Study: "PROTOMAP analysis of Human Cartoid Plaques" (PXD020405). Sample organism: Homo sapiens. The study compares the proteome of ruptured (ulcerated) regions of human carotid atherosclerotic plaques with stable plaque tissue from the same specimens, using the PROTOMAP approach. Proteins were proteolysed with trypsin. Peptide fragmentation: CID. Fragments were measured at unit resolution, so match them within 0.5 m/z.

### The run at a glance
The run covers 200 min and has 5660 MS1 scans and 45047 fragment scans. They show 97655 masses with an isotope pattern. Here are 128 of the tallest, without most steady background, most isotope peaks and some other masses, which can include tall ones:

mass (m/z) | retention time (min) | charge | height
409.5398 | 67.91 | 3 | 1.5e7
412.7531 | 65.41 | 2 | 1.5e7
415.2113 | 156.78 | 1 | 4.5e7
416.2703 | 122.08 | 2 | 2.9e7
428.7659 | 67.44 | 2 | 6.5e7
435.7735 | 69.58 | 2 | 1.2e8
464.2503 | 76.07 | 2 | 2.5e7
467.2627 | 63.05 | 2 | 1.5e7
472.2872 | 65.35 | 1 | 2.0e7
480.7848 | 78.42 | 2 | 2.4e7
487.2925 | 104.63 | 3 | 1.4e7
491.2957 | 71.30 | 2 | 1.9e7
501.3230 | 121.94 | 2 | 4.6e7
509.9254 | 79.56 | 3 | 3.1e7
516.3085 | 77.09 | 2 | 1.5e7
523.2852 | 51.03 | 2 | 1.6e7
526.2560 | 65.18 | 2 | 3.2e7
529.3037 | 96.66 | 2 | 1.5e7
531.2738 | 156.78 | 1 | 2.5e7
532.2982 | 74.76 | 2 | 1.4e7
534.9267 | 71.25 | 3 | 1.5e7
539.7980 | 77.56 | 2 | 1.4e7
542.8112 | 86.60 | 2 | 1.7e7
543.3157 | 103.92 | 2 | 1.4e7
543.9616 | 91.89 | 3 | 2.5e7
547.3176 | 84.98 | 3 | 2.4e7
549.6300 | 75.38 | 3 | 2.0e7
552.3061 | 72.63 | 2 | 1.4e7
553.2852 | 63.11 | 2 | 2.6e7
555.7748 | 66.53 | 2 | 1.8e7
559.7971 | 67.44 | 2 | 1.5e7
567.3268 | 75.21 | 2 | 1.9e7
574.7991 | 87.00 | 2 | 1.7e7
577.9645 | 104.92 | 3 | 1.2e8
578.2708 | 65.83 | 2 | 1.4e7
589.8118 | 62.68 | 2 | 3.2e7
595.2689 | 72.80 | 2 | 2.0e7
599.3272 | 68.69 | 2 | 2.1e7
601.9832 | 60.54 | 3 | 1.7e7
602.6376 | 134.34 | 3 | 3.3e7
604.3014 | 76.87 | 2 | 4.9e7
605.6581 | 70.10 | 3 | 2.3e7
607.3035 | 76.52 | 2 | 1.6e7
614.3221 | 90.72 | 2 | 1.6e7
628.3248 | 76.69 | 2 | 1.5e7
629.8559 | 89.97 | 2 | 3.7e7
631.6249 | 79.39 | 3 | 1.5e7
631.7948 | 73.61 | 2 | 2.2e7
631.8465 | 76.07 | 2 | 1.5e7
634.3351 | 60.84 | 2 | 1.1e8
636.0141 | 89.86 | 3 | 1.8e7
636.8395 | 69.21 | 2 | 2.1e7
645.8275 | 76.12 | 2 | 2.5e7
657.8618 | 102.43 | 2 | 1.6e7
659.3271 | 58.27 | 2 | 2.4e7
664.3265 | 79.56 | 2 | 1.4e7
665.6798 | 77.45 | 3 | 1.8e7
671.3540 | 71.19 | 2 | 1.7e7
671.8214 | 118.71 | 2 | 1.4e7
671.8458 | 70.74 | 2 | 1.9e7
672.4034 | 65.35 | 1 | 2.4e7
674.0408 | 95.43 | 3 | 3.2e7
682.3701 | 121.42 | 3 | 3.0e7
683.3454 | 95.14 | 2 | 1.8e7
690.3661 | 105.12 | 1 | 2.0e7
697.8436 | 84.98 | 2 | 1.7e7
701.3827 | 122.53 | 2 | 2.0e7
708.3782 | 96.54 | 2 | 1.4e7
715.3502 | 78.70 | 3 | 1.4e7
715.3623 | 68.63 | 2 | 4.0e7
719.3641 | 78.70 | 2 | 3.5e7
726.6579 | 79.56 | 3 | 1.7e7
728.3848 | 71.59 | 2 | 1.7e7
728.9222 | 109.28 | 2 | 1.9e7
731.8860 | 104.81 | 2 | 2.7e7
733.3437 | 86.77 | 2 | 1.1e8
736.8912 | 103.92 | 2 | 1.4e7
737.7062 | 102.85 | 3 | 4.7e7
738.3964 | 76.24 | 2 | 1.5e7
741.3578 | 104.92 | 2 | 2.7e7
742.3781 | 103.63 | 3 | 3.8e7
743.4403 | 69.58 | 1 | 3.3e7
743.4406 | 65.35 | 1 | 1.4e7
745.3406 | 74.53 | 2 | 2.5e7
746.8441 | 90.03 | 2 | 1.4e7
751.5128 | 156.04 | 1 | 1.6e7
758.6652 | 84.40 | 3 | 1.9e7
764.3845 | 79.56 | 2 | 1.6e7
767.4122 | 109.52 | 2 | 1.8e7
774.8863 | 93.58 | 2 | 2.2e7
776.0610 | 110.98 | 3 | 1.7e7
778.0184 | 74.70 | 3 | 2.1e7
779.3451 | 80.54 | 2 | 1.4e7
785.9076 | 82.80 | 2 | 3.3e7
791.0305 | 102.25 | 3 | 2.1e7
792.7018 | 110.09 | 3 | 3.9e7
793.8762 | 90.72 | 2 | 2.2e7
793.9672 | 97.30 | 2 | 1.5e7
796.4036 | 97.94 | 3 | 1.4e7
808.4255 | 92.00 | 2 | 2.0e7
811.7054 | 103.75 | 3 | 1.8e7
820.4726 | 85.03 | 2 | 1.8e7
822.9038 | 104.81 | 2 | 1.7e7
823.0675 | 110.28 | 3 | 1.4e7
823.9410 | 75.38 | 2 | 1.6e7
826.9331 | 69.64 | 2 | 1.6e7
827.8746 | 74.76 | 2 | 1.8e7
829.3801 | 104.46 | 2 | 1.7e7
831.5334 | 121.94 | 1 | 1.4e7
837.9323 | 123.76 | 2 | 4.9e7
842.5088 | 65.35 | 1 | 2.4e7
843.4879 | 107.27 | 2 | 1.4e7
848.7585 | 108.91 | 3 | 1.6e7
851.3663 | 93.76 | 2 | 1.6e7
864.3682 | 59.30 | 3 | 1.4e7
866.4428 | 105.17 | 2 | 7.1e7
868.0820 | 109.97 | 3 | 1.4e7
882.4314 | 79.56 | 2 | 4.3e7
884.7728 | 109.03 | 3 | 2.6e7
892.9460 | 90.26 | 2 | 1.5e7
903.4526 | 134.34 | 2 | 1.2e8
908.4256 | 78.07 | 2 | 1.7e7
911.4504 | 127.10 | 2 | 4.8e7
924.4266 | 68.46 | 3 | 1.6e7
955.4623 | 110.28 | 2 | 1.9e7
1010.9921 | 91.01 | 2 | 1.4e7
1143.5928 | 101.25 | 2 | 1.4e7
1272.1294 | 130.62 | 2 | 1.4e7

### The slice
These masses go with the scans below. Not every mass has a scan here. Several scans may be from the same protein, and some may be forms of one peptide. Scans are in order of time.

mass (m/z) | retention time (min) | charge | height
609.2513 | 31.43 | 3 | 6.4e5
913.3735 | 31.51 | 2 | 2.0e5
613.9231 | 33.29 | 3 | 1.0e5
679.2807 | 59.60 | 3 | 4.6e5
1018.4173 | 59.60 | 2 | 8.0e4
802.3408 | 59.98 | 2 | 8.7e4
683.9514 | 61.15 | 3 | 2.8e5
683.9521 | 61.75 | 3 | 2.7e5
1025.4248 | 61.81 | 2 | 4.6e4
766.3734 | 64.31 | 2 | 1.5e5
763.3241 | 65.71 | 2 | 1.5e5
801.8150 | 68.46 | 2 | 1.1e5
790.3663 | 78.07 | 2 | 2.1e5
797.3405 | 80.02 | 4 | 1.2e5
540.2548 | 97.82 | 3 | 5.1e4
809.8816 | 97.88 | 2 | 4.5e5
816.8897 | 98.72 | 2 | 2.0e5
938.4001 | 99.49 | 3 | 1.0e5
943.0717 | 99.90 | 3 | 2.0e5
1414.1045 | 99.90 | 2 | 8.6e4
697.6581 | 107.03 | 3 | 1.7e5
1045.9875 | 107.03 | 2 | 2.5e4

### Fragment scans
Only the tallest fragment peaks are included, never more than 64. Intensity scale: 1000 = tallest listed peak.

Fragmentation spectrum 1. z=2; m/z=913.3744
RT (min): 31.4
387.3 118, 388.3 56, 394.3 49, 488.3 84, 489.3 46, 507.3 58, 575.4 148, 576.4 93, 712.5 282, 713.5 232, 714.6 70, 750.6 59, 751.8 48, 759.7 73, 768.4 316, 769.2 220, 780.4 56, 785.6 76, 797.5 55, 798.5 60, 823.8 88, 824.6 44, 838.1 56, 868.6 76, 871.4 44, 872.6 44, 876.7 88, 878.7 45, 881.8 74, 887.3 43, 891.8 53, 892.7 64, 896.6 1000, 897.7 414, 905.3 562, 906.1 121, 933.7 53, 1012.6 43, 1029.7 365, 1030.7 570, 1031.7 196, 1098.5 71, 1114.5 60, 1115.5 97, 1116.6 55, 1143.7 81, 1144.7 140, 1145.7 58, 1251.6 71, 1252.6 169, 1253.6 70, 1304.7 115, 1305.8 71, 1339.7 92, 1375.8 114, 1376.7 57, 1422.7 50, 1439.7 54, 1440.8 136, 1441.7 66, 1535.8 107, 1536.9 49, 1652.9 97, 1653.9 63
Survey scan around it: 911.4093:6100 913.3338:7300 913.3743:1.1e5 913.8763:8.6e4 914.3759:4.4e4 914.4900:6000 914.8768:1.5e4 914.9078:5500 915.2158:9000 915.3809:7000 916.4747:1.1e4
Fragment assignments:
| m/z | ion |
|---|---|
| 387.3 | y3 |
| 488.3 | y4 |
| 575.4 | y5 |
| 712.5 | y6 |
| 780.4 | b6-NH3 |
| 797.5 | b6 |
| 905.3 | precursor-NH3^2+ |
| 1012.6 | y9-NH3 |
| 1029.7 | y9 |
| 1114.5 | b9 |
| 1143.7 | y10 |
| 1251.6 | b10 |
| 1422.7 | b12-NH3 |
| 1439.7 | b12 |
Match: YQC(cam)AC(cam)NPGYHSTPDR - 98%
From: Fibrillin-1 (FBN1, P35555)

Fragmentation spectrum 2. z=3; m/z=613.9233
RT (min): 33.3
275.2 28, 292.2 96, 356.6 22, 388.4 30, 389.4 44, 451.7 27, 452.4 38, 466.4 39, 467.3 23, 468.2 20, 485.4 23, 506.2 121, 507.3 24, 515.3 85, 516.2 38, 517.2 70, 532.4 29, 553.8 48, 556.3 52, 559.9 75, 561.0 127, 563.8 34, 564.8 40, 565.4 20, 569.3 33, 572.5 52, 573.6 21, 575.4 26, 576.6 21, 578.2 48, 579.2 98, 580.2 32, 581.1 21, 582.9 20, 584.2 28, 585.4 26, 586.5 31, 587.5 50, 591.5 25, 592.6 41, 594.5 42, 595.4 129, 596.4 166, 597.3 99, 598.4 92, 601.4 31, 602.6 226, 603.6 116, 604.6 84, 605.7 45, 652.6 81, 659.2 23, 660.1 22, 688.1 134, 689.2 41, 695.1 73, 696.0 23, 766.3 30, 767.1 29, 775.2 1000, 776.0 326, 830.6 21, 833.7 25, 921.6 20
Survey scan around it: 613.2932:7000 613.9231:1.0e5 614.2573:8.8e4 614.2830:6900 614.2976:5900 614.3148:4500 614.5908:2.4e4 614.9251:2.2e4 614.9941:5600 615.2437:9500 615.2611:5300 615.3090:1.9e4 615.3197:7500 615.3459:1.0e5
Fragment assignments:
| m/z | ion |
|---|---|
| 292.2 | b2 |
| 506.2 | y9-H2O^2+ |
| 515.3 | y9^2+ |
| 652.6 | y11^2+ |
| 688.1 | y12^2+ |
| 775.2 | y13^2+ |
Match: YQC(pam)AC(cam)NPGYHSTPDR - 90%
From: Fibrillin-1 (FBN1, P35555)

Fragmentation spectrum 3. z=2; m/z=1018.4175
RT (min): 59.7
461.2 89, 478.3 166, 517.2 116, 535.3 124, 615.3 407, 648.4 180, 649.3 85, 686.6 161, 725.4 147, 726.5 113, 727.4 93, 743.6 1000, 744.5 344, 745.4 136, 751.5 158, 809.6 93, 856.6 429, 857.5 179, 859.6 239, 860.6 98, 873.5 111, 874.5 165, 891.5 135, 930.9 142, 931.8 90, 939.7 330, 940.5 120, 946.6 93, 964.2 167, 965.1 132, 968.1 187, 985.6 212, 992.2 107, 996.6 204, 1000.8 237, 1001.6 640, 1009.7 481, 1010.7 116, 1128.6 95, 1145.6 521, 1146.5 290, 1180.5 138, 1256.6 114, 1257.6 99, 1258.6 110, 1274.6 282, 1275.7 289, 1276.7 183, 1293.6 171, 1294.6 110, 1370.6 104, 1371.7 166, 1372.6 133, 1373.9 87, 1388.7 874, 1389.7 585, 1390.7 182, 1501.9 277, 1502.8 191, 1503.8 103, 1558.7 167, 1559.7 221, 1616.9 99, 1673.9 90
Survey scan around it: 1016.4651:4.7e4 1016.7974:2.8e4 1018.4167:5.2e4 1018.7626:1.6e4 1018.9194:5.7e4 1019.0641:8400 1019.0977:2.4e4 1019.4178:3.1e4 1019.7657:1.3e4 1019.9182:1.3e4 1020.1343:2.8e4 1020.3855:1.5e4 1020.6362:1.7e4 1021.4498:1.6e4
Fragment assignments:
| m/z | ion |
|---|---|
| 478.3 | y4 |
| 517.2 | b5-H2O |
| 535.3 | b5 |
| 615.3 | y5 |
| 648.4 | b6 |
| 649.3 | b6 isotope |
| 686.6 | y6 |
| 725.4 | y7-H2O |
| 743.6 | y7 |
| 744.5 | y7 isotope |
| 751.5 | y13^2+ |
| 856.6 | y8 |
| 857.5 | y8 isotope |
| 859.6 | y15^2+ |
| 873.5 | b8-H2O |
| 874.5 | b8-NH3 |
| 891.5 | b8 |
| 939.7 | y16^2+ |
| 968.1 | y17^2+ |
| 985.6 | y9 |
| 1009.7 | precursor-H2O^2+ |
| 1128.6 | y10-NH3 |
| 1145.6 | y10 |
| 1146.5 | y10 isotope |
| 1180.5 | b10 |
| 1256.6 | y11-H2O |
| 1257.6 | y11-H2O isotope |
| 1274.6 | y11 |
| 1275.7 | b11-H2O |
| 1276.7 | b11-H2O isotope |
| 1293.6 | b11 |
| 1294.6 | b11 isotope |
| 1370.6 | y12-H2O |
| 1371.7 | y12-NH3 |
| 1372.6 | y12-NH3 isotope |
| 1388.7 | y12 |
| 1389.7 | y12 isotope |
| 1501.9 | y13 |
| 1502.8 | y13 isotope |
| 1558.7 | b14 |
| 1616.9 | y14 |
Match: TGC(cam)TDINEC(cam)EIGAHNC(cam)GK - 99%
From: Fibrillin-1 (FBN1, P35555)

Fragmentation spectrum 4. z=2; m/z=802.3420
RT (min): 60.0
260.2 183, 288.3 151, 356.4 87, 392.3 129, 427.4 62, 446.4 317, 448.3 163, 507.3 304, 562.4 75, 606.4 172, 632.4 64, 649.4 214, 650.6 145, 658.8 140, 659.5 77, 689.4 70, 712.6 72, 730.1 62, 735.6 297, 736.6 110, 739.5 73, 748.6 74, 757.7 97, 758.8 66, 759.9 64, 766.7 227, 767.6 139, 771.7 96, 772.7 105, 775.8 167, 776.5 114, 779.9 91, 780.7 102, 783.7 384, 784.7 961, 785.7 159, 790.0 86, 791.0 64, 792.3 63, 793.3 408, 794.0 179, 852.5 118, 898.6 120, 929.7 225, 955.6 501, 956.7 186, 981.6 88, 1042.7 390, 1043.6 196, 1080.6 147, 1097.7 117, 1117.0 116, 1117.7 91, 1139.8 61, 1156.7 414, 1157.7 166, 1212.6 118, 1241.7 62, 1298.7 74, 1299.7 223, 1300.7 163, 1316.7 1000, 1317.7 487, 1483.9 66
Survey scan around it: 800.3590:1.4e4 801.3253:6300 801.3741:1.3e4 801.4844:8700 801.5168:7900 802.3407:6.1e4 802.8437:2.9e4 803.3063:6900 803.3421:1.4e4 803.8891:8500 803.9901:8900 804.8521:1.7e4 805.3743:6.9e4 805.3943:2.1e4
Fragment assignments:
| m/z | ion |
|---|---|
| 260.2 | a2 |
| 288.3 | b2 |
| 392.3 | y4 |
| 448.3 | b3 |
| 507.3 | y5 |
| 562.4 | b4 |
| 606.4 | y6 |
| 632.4 | b5-NH3 |
| 649.4 | b5 |
| 689.4 | b6-NH3 |
| 735.6 | y7 |
| 736.6 | y7 isotope |
| 793.3 | precursor-H2O^2+ |
| 852.5 | b7-NH3 |
| 898.6 | y8 |
| 955.6 | y9 |
| 956.7 | y9 isotope |
| 981.6 | b8-NH3 |
| 1042.7 | y10 |
| 1043.6 | y10 isotope |
| 1080.6 | b9-NH3 |
| 1097.7 | b9 |
| 1139.8 | y11-NH3 |
| 1156.7 | y11 |
| 1157.7 | y11 isotope |
| 1212.6 | b10 |
| 1298.7 | y12-H2O |
| 1299.7 | b11 |
| 1300.7 | b11 isotope |
| 1316.7 | y12 |
| 1317.7 | y12 isotope |
Match: C(pam)IC(cam)NSGYEVDSTGK - 75% or another sequence or form - 25%
From: Fibrillin-1 (FBN1, P35555), if the peptide is right

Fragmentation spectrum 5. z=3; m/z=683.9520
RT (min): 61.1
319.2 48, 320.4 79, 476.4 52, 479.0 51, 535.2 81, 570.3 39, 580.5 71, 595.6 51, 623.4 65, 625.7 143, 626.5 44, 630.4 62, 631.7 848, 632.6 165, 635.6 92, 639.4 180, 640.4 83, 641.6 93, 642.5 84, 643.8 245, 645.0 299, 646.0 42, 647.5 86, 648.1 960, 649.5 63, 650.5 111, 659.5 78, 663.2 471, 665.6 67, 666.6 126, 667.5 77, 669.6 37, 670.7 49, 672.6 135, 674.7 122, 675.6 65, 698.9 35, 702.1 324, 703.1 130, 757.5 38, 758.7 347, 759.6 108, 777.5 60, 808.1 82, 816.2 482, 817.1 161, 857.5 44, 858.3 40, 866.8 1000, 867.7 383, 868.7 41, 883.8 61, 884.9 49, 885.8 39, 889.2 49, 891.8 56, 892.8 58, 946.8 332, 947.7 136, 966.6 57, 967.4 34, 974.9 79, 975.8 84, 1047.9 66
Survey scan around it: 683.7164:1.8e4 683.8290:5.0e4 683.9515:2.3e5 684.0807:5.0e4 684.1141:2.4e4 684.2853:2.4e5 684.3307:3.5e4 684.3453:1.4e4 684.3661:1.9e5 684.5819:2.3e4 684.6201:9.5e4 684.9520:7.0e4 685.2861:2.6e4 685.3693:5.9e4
Fragment assignments: none made
Match: no confident match

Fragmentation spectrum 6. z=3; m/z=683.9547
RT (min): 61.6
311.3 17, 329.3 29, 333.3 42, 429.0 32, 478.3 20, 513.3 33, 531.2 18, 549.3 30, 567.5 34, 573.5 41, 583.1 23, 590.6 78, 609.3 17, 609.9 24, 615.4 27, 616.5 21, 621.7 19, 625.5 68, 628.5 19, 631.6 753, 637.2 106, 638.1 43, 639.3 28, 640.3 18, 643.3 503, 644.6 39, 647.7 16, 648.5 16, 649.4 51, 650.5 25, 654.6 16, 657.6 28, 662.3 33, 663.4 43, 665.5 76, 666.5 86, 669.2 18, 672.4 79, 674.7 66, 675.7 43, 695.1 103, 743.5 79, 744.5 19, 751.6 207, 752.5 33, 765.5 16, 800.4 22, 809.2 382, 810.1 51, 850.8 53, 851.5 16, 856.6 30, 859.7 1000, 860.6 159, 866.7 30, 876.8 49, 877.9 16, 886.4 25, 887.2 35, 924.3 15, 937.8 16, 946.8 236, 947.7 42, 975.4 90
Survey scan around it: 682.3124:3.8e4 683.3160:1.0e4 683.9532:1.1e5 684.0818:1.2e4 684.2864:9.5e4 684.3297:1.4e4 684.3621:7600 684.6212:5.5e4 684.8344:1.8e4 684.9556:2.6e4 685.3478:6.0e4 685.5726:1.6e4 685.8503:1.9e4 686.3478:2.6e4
Against scan 3, this peptide measures about 14.02 Da heavier. The peaks in common include that scan's y5, y7, y13^2+ and y15^2+. Shifted by that mass, divided by the ion's charge: scan 3's b5 to 549.3, b6 to 662.3, y16^2+ to 946.8.
Fragment assignments:
| m/z | ion |
|---|---|
| 333.3 | b3 |
| 549.3 | b5 |
| 615.4 | y5 |
| 631.6 | y16^3+ |
| 662.3 | b6 |
| 695.1 | y12^2+ |
| 743.5 | y7 |
| 744.5 | y7 isotope |
| 751.6 | y13^2+ |
| 809.2 | y14^2+ |
| 859.7 | y15^2+ |
| 946.8 | y16^2+ |
Match: TGC(pam)TDINEC(cam)EIGAHNC(cam)GK - 90%
From: Fibrillin-1 (FBN1, P35555)

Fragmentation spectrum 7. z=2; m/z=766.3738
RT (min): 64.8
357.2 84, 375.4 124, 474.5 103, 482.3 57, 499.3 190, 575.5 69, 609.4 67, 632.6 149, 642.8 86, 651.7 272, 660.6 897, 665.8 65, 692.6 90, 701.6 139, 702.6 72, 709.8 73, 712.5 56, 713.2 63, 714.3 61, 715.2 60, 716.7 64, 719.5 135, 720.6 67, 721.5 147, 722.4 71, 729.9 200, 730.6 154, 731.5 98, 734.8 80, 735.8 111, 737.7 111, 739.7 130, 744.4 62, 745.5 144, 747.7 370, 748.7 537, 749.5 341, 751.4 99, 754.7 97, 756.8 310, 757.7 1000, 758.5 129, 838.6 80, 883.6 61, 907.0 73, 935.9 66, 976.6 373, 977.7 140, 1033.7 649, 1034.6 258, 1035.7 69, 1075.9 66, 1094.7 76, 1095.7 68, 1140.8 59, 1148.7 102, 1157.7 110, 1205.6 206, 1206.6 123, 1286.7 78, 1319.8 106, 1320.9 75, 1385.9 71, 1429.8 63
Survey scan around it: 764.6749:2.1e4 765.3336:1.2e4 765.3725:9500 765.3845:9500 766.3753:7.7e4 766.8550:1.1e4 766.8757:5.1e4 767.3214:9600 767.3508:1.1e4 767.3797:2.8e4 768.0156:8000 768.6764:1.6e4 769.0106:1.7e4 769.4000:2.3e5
Fragment assignments:
| m/z | ion |
|---|---|
| 375.4 | y3 |
| 474.5 | y4 |
| 482.3 | b5-NH3 |
| 499.3 | b5 |
| 575.5 | y5 |
| 632.6 | y6 |
| 651.7 | y13-H2O^2+ |
| 660.6 | y13^2+ |
| 719.5 | y7 |
| 720.6 | y7 isotope |
| 757.7 | precursor-H2O^2+ |
| 883.6 | b9-NH3 |
| 976.6 | y9 |
| 977.7 | y9 isotope |
| 1033.7 | y10 |
| 1034.6 | y10 isotope |
| 1140.8 | b12-NH3 |
| 1148.7 | y11 |
| 1157.7 | b12 |
| 1205.6 | y12 |
| 1206.6 | y12 isotope |
| 1286.7 | b13 |
| 1319.8 | y13 |
| 1320.9 | y13 isotope |
| 1385.9 | b14 |
Match: LVNGDGPC(cam)SGTVEVK - 99%
From: Scavenger receptor cysteine-rich type 1 protein M160 (CD163L1, Q9NR16)

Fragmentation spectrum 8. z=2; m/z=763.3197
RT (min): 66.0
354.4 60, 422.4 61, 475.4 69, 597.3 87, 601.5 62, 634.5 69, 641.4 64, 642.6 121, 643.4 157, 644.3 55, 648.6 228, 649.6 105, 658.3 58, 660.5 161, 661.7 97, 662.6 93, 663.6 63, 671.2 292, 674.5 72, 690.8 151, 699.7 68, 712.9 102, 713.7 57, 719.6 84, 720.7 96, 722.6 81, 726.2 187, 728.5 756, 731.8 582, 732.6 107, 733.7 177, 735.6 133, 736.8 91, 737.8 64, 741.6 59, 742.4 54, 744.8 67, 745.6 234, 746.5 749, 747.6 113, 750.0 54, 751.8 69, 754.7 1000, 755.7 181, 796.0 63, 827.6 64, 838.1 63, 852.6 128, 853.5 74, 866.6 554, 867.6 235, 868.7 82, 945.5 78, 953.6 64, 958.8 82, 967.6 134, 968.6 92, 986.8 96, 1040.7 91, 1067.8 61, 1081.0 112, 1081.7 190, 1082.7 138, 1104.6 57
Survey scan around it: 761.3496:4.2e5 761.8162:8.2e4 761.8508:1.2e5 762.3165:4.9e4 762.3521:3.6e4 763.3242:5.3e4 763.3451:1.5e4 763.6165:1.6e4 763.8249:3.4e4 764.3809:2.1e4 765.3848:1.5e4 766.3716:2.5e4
Fragment assignments:
| m/z | ion |
|---|---|
| 643.4 | b6-NH3 |
| 644.3 | b6-NH3 isotope |
| 660.5 | b6 |
| 671.2 | y11^2+ |
| 754.7 | precursor-H2O^2+ |
| 866.6 | y7 |
| 867.6 | y7 isotope |
| 967.6 | y8 |
| 968.6 | y8 isotope |
| 1081.7 | y9 |
| 1082.7 | y9 isotope |
Match: GQC(cam)VNTPGDFEC(pam)K - 30% or another sequence or form - 70%
From: Fibrillin-1 (FBN1, P35555), if the peptide is right

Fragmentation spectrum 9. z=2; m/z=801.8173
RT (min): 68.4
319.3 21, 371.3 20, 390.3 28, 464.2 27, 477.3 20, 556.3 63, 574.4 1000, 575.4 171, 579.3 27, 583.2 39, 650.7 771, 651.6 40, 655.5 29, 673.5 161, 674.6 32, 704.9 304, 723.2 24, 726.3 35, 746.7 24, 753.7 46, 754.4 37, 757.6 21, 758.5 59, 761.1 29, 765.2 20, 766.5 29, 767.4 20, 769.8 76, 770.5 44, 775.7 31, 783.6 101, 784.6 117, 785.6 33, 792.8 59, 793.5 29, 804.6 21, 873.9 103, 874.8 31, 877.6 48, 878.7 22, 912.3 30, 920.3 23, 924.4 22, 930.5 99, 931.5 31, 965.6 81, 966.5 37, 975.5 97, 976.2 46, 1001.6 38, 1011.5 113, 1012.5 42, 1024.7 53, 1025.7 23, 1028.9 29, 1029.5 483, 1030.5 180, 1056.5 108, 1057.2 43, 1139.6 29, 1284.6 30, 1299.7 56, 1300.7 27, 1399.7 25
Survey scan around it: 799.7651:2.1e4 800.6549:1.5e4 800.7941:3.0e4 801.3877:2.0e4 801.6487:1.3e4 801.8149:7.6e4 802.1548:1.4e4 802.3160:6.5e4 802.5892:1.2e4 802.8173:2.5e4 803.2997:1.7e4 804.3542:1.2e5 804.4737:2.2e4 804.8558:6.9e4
Fragment assignments:
| m/z | ion |
|---|---|
| 319.3 | y3 |
| 390.3 | y4 |
| 464.2 | b3 |
| 477.3 | y5 |
| 574.4 | y6 |
| 575.4 | y6 isotope |
| 579.3 | b4 |
| 650.7 | y12^2+ |
| 655.5 | y7-H2O |
| 673.5 | y7 |
| 674.6 | y7 isotope |
| 726.3 | b5 |
| 877.6 | y9 |
| 878.7 | y9 isotope |
| 912.3 | b7-H2O |
| 930.5 | b7 |
| 931.5 | b7 isotope |
| 1011.5 | b8-H2O |
| 1012.5 | b8-H2O isotope |
| 1024.7 | y10 |
| 1025.7 | y10 isotope |
| 1029.5 | b8 |
| 1030.5 | b8 isotope |
| 1139.6 | y11 |
| 1284.6 | b11 |
| 1299.7 | y12 |
| 1300.7 | y12 isotope |
| 1399.7 | b12 |
Match: C(pam)EC(cam)DM(ox)GFVPSADGK - 75% or another sequence or form - 25%
From: Fibrillin-1 (FBN1, P35555), if the peptide is right

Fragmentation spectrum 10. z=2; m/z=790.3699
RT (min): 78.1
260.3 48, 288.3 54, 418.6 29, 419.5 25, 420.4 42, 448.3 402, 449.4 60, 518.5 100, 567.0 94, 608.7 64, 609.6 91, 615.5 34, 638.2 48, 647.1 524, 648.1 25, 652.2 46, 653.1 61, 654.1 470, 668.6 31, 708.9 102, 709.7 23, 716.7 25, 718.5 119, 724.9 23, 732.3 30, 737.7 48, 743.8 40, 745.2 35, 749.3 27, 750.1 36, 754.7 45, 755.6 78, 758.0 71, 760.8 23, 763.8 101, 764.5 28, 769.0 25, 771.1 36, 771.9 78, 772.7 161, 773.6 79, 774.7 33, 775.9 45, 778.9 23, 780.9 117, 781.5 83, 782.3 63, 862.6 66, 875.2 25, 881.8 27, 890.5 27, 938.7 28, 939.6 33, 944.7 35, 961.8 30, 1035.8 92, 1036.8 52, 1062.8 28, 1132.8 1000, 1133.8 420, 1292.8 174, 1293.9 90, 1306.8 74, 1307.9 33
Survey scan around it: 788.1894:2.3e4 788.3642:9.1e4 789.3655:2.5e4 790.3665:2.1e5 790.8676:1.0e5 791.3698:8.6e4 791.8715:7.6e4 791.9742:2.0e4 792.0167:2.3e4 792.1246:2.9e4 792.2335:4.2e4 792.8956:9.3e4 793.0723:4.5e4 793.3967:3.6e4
Fragment assignments:
| m/z | ion |
|---|---|
| 260.3 | a2 |
| 288.3 | b2 |
| 420.4 | a3 |
| 448.3 | b3 |
| 449.4 | b3 isotope |
| 518.5 | y4 |
| 567.0 | y10^2+ |
| 647.1 | y11^2+ |
| 718.5 | y6 |
| 781.5 | precursor-H2O^2+ |
| 862.6 | b7 |
| 938.7 | y8 |
| 1035.8 | y9 |
| 1036.8 | y9 isotope |
| 1062.8 | b9 |
| 1132.8 | y10 |
| 1133.8 | y10 isotope |
| 1292.8 | y11 |
| 1293.9 | y11 isotope |
Match: C(pam)IC(cam)PPGYSLQNEK - 50% or another sequence or form - 50%
From: Fibrillin-1 (FBN1, P35555), if the peptide is right

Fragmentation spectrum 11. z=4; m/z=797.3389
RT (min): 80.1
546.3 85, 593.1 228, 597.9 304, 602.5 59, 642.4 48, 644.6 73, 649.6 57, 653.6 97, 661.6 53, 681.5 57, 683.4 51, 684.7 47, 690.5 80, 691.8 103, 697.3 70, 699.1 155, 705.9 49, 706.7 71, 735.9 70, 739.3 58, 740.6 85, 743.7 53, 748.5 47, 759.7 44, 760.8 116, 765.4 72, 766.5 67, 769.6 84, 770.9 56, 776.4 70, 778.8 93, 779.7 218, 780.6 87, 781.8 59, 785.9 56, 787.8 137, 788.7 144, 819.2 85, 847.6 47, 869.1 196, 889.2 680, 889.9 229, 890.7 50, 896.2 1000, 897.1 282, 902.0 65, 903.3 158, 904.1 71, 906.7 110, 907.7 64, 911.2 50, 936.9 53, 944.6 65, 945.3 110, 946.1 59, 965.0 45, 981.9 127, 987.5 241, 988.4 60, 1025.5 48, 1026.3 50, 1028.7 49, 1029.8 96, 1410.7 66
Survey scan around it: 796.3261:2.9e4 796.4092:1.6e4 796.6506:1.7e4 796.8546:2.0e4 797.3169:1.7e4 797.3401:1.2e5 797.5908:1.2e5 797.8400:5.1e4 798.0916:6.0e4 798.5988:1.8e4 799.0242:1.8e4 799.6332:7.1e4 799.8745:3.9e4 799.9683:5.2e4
Fragment assignments: none made
Match: unassigned

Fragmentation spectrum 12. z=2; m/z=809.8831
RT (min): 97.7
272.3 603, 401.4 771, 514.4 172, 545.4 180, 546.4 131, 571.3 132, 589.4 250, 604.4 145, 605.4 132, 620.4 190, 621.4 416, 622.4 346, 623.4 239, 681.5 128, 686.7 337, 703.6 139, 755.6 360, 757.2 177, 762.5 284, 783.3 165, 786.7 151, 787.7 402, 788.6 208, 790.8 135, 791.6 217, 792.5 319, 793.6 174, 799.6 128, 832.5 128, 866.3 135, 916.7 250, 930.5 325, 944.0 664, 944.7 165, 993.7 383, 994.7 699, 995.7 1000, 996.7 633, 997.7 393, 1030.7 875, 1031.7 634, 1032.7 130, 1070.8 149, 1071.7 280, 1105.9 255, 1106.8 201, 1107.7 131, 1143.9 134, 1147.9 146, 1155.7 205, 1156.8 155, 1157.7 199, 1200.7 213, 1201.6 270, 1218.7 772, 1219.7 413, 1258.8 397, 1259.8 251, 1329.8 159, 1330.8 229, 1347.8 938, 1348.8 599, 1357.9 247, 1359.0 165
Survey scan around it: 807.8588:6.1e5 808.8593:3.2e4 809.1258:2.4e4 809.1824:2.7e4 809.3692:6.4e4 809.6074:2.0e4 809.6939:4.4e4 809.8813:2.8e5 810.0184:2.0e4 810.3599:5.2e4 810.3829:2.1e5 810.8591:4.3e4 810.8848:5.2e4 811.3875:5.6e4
Fragment assignments:
| m/z | ion |
|---|---|
| 272.3 | y2 |
| 401.4 | y3 |
| 514.4 | y4 |
| 571.3 | b5-H2O |
| 589.4 | b5 |
| 787.7 | y6 |
| 788.6 | y6 isotope |
| 832.5 | b7 |
| 916.7 | y7 |
| 1030.7 | y8 |
| 1031.7 | y8 isotope |
| 1143.9 | y9 |
| 1200.7 | b10-H2O |
| 1201.6 | b10-NH3 |
| 1218.7 | b10 |
| 1219.7 | b10 isotope |
| 1258.8 | y10 |
| 1259.8 | y10 isotope |
| 1329.8 | b11-H2O |
| 1330.8 | b11-NH3 |
| 1347.8 | b11 |
| 1348.8 | b11 isotope |
| 1357.9 | y11 |
| 1359.0 | y11 isotope |
Match: TC(cam)VDINEC(cam)LLEPR - 99%
From: Fibrillin-1 (FBN1, P35555)

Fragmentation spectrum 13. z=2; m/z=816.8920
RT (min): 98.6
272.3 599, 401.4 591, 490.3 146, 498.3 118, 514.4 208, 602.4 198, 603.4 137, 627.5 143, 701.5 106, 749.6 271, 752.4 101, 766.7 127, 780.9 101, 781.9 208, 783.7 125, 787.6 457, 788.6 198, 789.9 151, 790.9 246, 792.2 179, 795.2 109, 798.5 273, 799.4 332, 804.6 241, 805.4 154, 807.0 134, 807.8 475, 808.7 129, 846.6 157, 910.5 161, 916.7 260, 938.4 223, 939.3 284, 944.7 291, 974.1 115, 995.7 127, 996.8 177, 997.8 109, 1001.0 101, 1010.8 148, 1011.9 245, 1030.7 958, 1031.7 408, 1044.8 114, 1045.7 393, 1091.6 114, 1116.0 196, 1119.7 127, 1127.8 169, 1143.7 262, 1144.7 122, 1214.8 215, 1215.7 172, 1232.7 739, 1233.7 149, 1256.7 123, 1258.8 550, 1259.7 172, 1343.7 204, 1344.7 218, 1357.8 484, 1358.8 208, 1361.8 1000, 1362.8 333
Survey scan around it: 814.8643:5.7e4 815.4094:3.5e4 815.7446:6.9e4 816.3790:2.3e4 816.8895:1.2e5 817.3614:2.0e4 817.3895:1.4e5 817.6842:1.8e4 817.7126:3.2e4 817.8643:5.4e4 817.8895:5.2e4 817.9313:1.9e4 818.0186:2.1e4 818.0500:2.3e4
Compared with scan 12, the neutral mass is about 14.02 Da heavier. Recurring here: that scan's y3, y4, y6, y7, y8, y9, y10 and y11. Moved by the same mass: scan 12's b5 to 603.4, b7 to 846.6, b10 to 1232.7, b11 to 1361.8.
Fragment assignments:
| m/z | ion |
|---|---|
| 272.3 | y2 |
| 401.4 | y3 |
| 490.3 | b4 |
| 514.4 | y4 |
| 603.4 | b5 |
| 627.5 | y5 |
| 766.7 | y12^2+ |
| 787.6 | y6 |
| 788.6 | y6 isotope |
| 807.8 | precursor-H2O^2+ |
| 846.6 | b7 |
| 916.7 | y7 |
| 1030.7 | y8 |
| 1031.7 | y8 isotope |
| 1091.6 | a9 |
| 1119.7 | b9 |
| 1143.7 | y9 |
| 1144.7 | y9 isotope |
| 1214.8 | b10-H2O |
| 1232.7 | b10 |
| 1233.7 | b10 isotope |
| 1258.8 | y10 |
| 1259.7 | y10 isotope |
| 1343.7 | b11-H2O |
| 1344.7 | b11-NH3 |
| 1357.8 | y11 |
| 1358.8 | y11 isotope |
| 1361.8 | b11 |
| 1362.8 | b11 isotope |
Match: TC(pam)VDINEC(cam)LLEPR - 90%
From: Fibrillin-1 (FBN1, P35555)

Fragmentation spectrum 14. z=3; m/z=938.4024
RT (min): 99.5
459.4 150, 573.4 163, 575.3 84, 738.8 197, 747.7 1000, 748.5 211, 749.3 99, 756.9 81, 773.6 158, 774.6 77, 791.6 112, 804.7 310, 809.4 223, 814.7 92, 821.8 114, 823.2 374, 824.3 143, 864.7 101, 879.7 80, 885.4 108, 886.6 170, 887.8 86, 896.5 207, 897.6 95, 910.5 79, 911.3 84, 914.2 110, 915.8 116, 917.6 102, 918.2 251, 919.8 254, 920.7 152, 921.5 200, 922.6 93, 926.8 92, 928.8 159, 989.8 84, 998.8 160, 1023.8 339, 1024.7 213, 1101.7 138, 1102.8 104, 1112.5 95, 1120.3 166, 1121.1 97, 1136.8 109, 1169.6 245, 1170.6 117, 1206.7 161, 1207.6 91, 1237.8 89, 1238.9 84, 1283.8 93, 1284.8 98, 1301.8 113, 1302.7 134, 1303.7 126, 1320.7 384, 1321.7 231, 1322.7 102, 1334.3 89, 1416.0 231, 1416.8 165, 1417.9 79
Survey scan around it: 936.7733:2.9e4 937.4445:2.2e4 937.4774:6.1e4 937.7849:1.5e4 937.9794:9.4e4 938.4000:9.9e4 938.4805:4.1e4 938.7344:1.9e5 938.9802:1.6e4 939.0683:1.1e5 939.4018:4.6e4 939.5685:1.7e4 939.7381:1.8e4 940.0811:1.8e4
Fragment assignments:
| m/z | ion |
|---|---|
| 575.3 | b5 |
| 747.7 | y13^2+ |
| 804.7 | y14^2+ |
| 809.4 | y7 |
| 823.2 | b14^2+ |
| 896.5 | y8 |
| 897.6 | y8 isotope |
| 998.8 | y17^2+ |
| 1120.3 | y19^2+ |
| 1169.6 | y10 |
| 1170.6 | y10 isotope |
| 1206.7 | b10 |
| 1207.6 | b10 isotope |
| 1283.8 | b22^2+ |
| 1320.7 | b11 |
| 1321.7 | b11 isotope |
| 1334.3 | b23^2+ |
Match: TC(cam)VDVNEC(cam)DLNPNIC(cam)LSGTC(cam)ENTK - 90%
From: Fibrillin-1 (FBN1, P35555)

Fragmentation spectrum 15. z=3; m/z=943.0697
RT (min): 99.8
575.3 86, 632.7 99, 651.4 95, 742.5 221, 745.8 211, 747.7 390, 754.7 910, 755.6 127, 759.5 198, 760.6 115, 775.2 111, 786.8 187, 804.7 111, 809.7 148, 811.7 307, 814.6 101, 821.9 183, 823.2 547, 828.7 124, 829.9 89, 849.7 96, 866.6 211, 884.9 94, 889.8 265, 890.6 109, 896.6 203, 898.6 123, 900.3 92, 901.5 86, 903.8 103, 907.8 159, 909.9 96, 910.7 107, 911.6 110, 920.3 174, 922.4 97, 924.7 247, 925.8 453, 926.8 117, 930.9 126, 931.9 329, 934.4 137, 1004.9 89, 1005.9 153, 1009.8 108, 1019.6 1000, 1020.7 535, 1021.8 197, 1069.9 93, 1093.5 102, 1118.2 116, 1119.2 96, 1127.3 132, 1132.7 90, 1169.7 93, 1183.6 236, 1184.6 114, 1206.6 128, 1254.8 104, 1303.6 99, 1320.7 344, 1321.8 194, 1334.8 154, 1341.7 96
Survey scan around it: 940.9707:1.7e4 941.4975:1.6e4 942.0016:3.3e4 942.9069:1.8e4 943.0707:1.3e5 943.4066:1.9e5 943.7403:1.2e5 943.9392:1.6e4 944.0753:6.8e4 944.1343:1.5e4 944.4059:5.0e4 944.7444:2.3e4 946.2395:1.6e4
Relative to scan 14, this peptide measures about 14.00 Da heavier. Shared peaks include scan 14's b5, b10, b11, b14^2+, y7 and y8. Moved by the same mass, divided by the ion's charge: that scan's y10 to 1183.6, y13^2+ to 754.7, y14^2+ to 811.7, y17^2+ to 1005.9, y19^2+ to 1127.3.
Fragment assignments:
| m/z | ion |
|---|---|
| 575.3 | b5 |
| 651.4 | y5 |
| 754.7 | y13^2+ |
| 809.7 | y7 |
| 811.7 | y14^2+ |
| 823.2 | b14^2+ |
| 896.6 | y8 |
| 925.8 | y16^2+ |
| 1005.9 | y17^2+ |
| 1093.5 | b9 |
| 1127.3 | y19^2+ |
| 1183.6 | y10 |
| 1184.6 | y10 isotope |
| 1206.6 | b10 |
| 1303.6 | b11-NH3 |
| 1320.7 | b11 |
| 1321.8 | b11 isotope |
Match: TC(cam)VDVNEC(cam)DLNPNIC(pam)LSGTC(cam)ENTK - 90%
From: Fibrillin-1 (FBN1, P35555)

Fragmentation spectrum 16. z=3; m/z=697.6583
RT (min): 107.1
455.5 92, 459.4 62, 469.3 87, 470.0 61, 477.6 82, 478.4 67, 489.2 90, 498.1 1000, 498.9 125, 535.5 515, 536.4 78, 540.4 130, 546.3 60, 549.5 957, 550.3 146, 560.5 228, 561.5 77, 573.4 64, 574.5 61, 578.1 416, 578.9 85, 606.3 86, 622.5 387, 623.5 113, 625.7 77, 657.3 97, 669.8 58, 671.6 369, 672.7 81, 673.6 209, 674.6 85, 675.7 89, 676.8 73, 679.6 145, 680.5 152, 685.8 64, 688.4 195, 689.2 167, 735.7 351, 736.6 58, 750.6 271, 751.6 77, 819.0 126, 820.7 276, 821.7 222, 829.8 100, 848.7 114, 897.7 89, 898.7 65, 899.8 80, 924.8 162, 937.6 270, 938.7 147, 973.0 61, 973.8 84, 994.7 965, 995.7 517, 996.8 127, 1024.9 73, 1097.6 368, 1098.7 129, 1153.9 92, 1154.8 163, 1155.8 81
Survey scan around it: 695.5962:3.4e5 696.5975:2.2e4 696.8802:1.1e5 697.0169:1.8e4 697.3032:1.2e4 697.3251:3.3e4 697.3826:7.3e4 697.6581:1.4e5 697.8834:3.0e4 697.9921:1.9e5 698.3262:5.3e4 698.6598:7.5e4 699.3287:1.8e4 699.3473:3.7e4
Fragment assignments:
| m/z | ion |
|---|---|
| 498.1 | y9^2+ |
| 535.5 | b5 |
| 536.4 | b5 isotope |
| 540.4 | b9-H2O^2+ |
| 549.5 | b9^2+ |
| 578.1 | y10^2+ |
| 622.5 | y6 |
| 623.5 | y6 isotope |
| 625.7 | y11-H2O^2+ |
| 671.6 | b11^2+ |
| 735.7 | b12^2+ |
| 750.6 | y7 |
| 751.6 | y7 isotope |
| 897.7 | y8 |
| 898.7 | y8 isotope |
| 899.8 | b16^2+ |
| 924.8 | y16^2+ |
| 937.6 | b8 |
| 938.7 | b8 isotope |
| 973.0 | b17^2+ |
| 994.7 | y9 |
| 995.7 | y9 isotope |
| 1097.6 | b9 |
| 1098.7 | b9 isotope |
| 1154.8 | y10 |
| 1155.8 | y10 isotope |
Match: GWGPHC(cam)EIC(cam)PFQGTVAFK - 99%
From: Fibrillin-1 (FBN1, P35555)

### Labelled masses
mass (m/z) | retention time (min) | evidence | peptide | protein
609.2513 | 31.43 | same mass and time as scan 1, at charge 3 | YQC(cam)AC(cam)NPGYHSTPDR | FBN1
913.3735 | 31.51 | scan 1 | YQC(cam)AC(cam)NPGYHSTPDR | FBN1
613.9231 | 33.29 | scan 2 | YQC(pam)AC(cam)NPGYHSTPDR | FBN1
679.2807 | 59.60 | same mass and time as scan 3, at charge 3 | TGC(cam)TDINEC(cam)EIGAHNC(cam)GK | FBN1
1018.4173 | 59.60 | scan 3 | TGC(cam)TDINEC(cam)EIGAHNC(cam)GK | FBN1
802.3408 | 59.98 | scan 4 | C(pam)IC(cam)NSGYEVDSTGK (uncertain) | FBN1, if the peptide is right
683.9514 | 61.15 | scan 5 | no label | -
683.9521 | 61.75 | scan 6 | TGC(pam)TDINEC(cam)EIGAHNC(cam)GK | FBN1
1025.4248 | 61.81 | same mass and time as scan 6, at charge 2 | TGC(pam)TDINEC(cam)EIGAHNC(cam)GK | FBN1
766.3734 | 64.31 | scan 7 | LVNGDGPC(cam)SGTVEVK | CD163L1
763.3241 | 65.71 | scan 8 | GQC(cam)VNTPGDFEC(pam)K (only a guess) | FBN1, if the peptide is right
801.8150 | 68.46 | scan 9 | C(pam)EC(cam)DM(ox)GFVPSADGK (uncertain) | FBN1, if the peptide is right
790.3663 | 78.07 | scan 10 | C(pam)IC(cam)PPGYSLQNEK (uncertain) | FBN1, if the peptide is right
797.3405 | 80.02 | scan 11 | no label | -
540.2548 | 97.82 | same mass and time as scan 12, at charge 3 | TC(cam)VDINEC(cam)LLEPR | FBN1
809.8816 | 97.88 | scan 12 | TC(cam)VDINEC(cam)LLEPR | FBN1
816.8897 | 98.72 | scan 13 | TC(pam)VDINEC(cam)LLEPR | FBN1
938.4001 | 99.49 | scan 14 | TC(cam)VDVNEC(cam)DLNPNIC(cam)LSGTC(cam)ENTK | FBN1
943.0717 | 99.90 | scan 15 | TC(cam)VDVNEC(cam)DLNPNIC(pam)LSGTC(cam)ENTK | FBN1
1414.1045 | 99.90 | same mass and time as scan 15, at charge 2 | TC(cam)VDVNEC(cam)DLNPNIC(pam)LSGTC(cam)ENTK | FBN1
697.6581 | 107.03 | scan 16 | GWGPHC(cam)EIC(cam)PFQGTVAFK | FBN1
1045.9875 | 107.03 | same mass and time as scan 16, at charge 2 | GWGPHC(cam)EIC(cam)PFQGTVAFK | FBN1

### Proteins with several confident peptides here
- Scans 1, 2, 3, 6, 12, 13, 14, 15 and 16: 5 peptides of Fibrillin-1 (FBN1, P35555). These scans cover residues 1178-1192, 1277-1300, 1318-1335, 1970-1982 and 2370-2387 of its 2871 residues. Scans 4, 8, 9 and 10 may belong here too.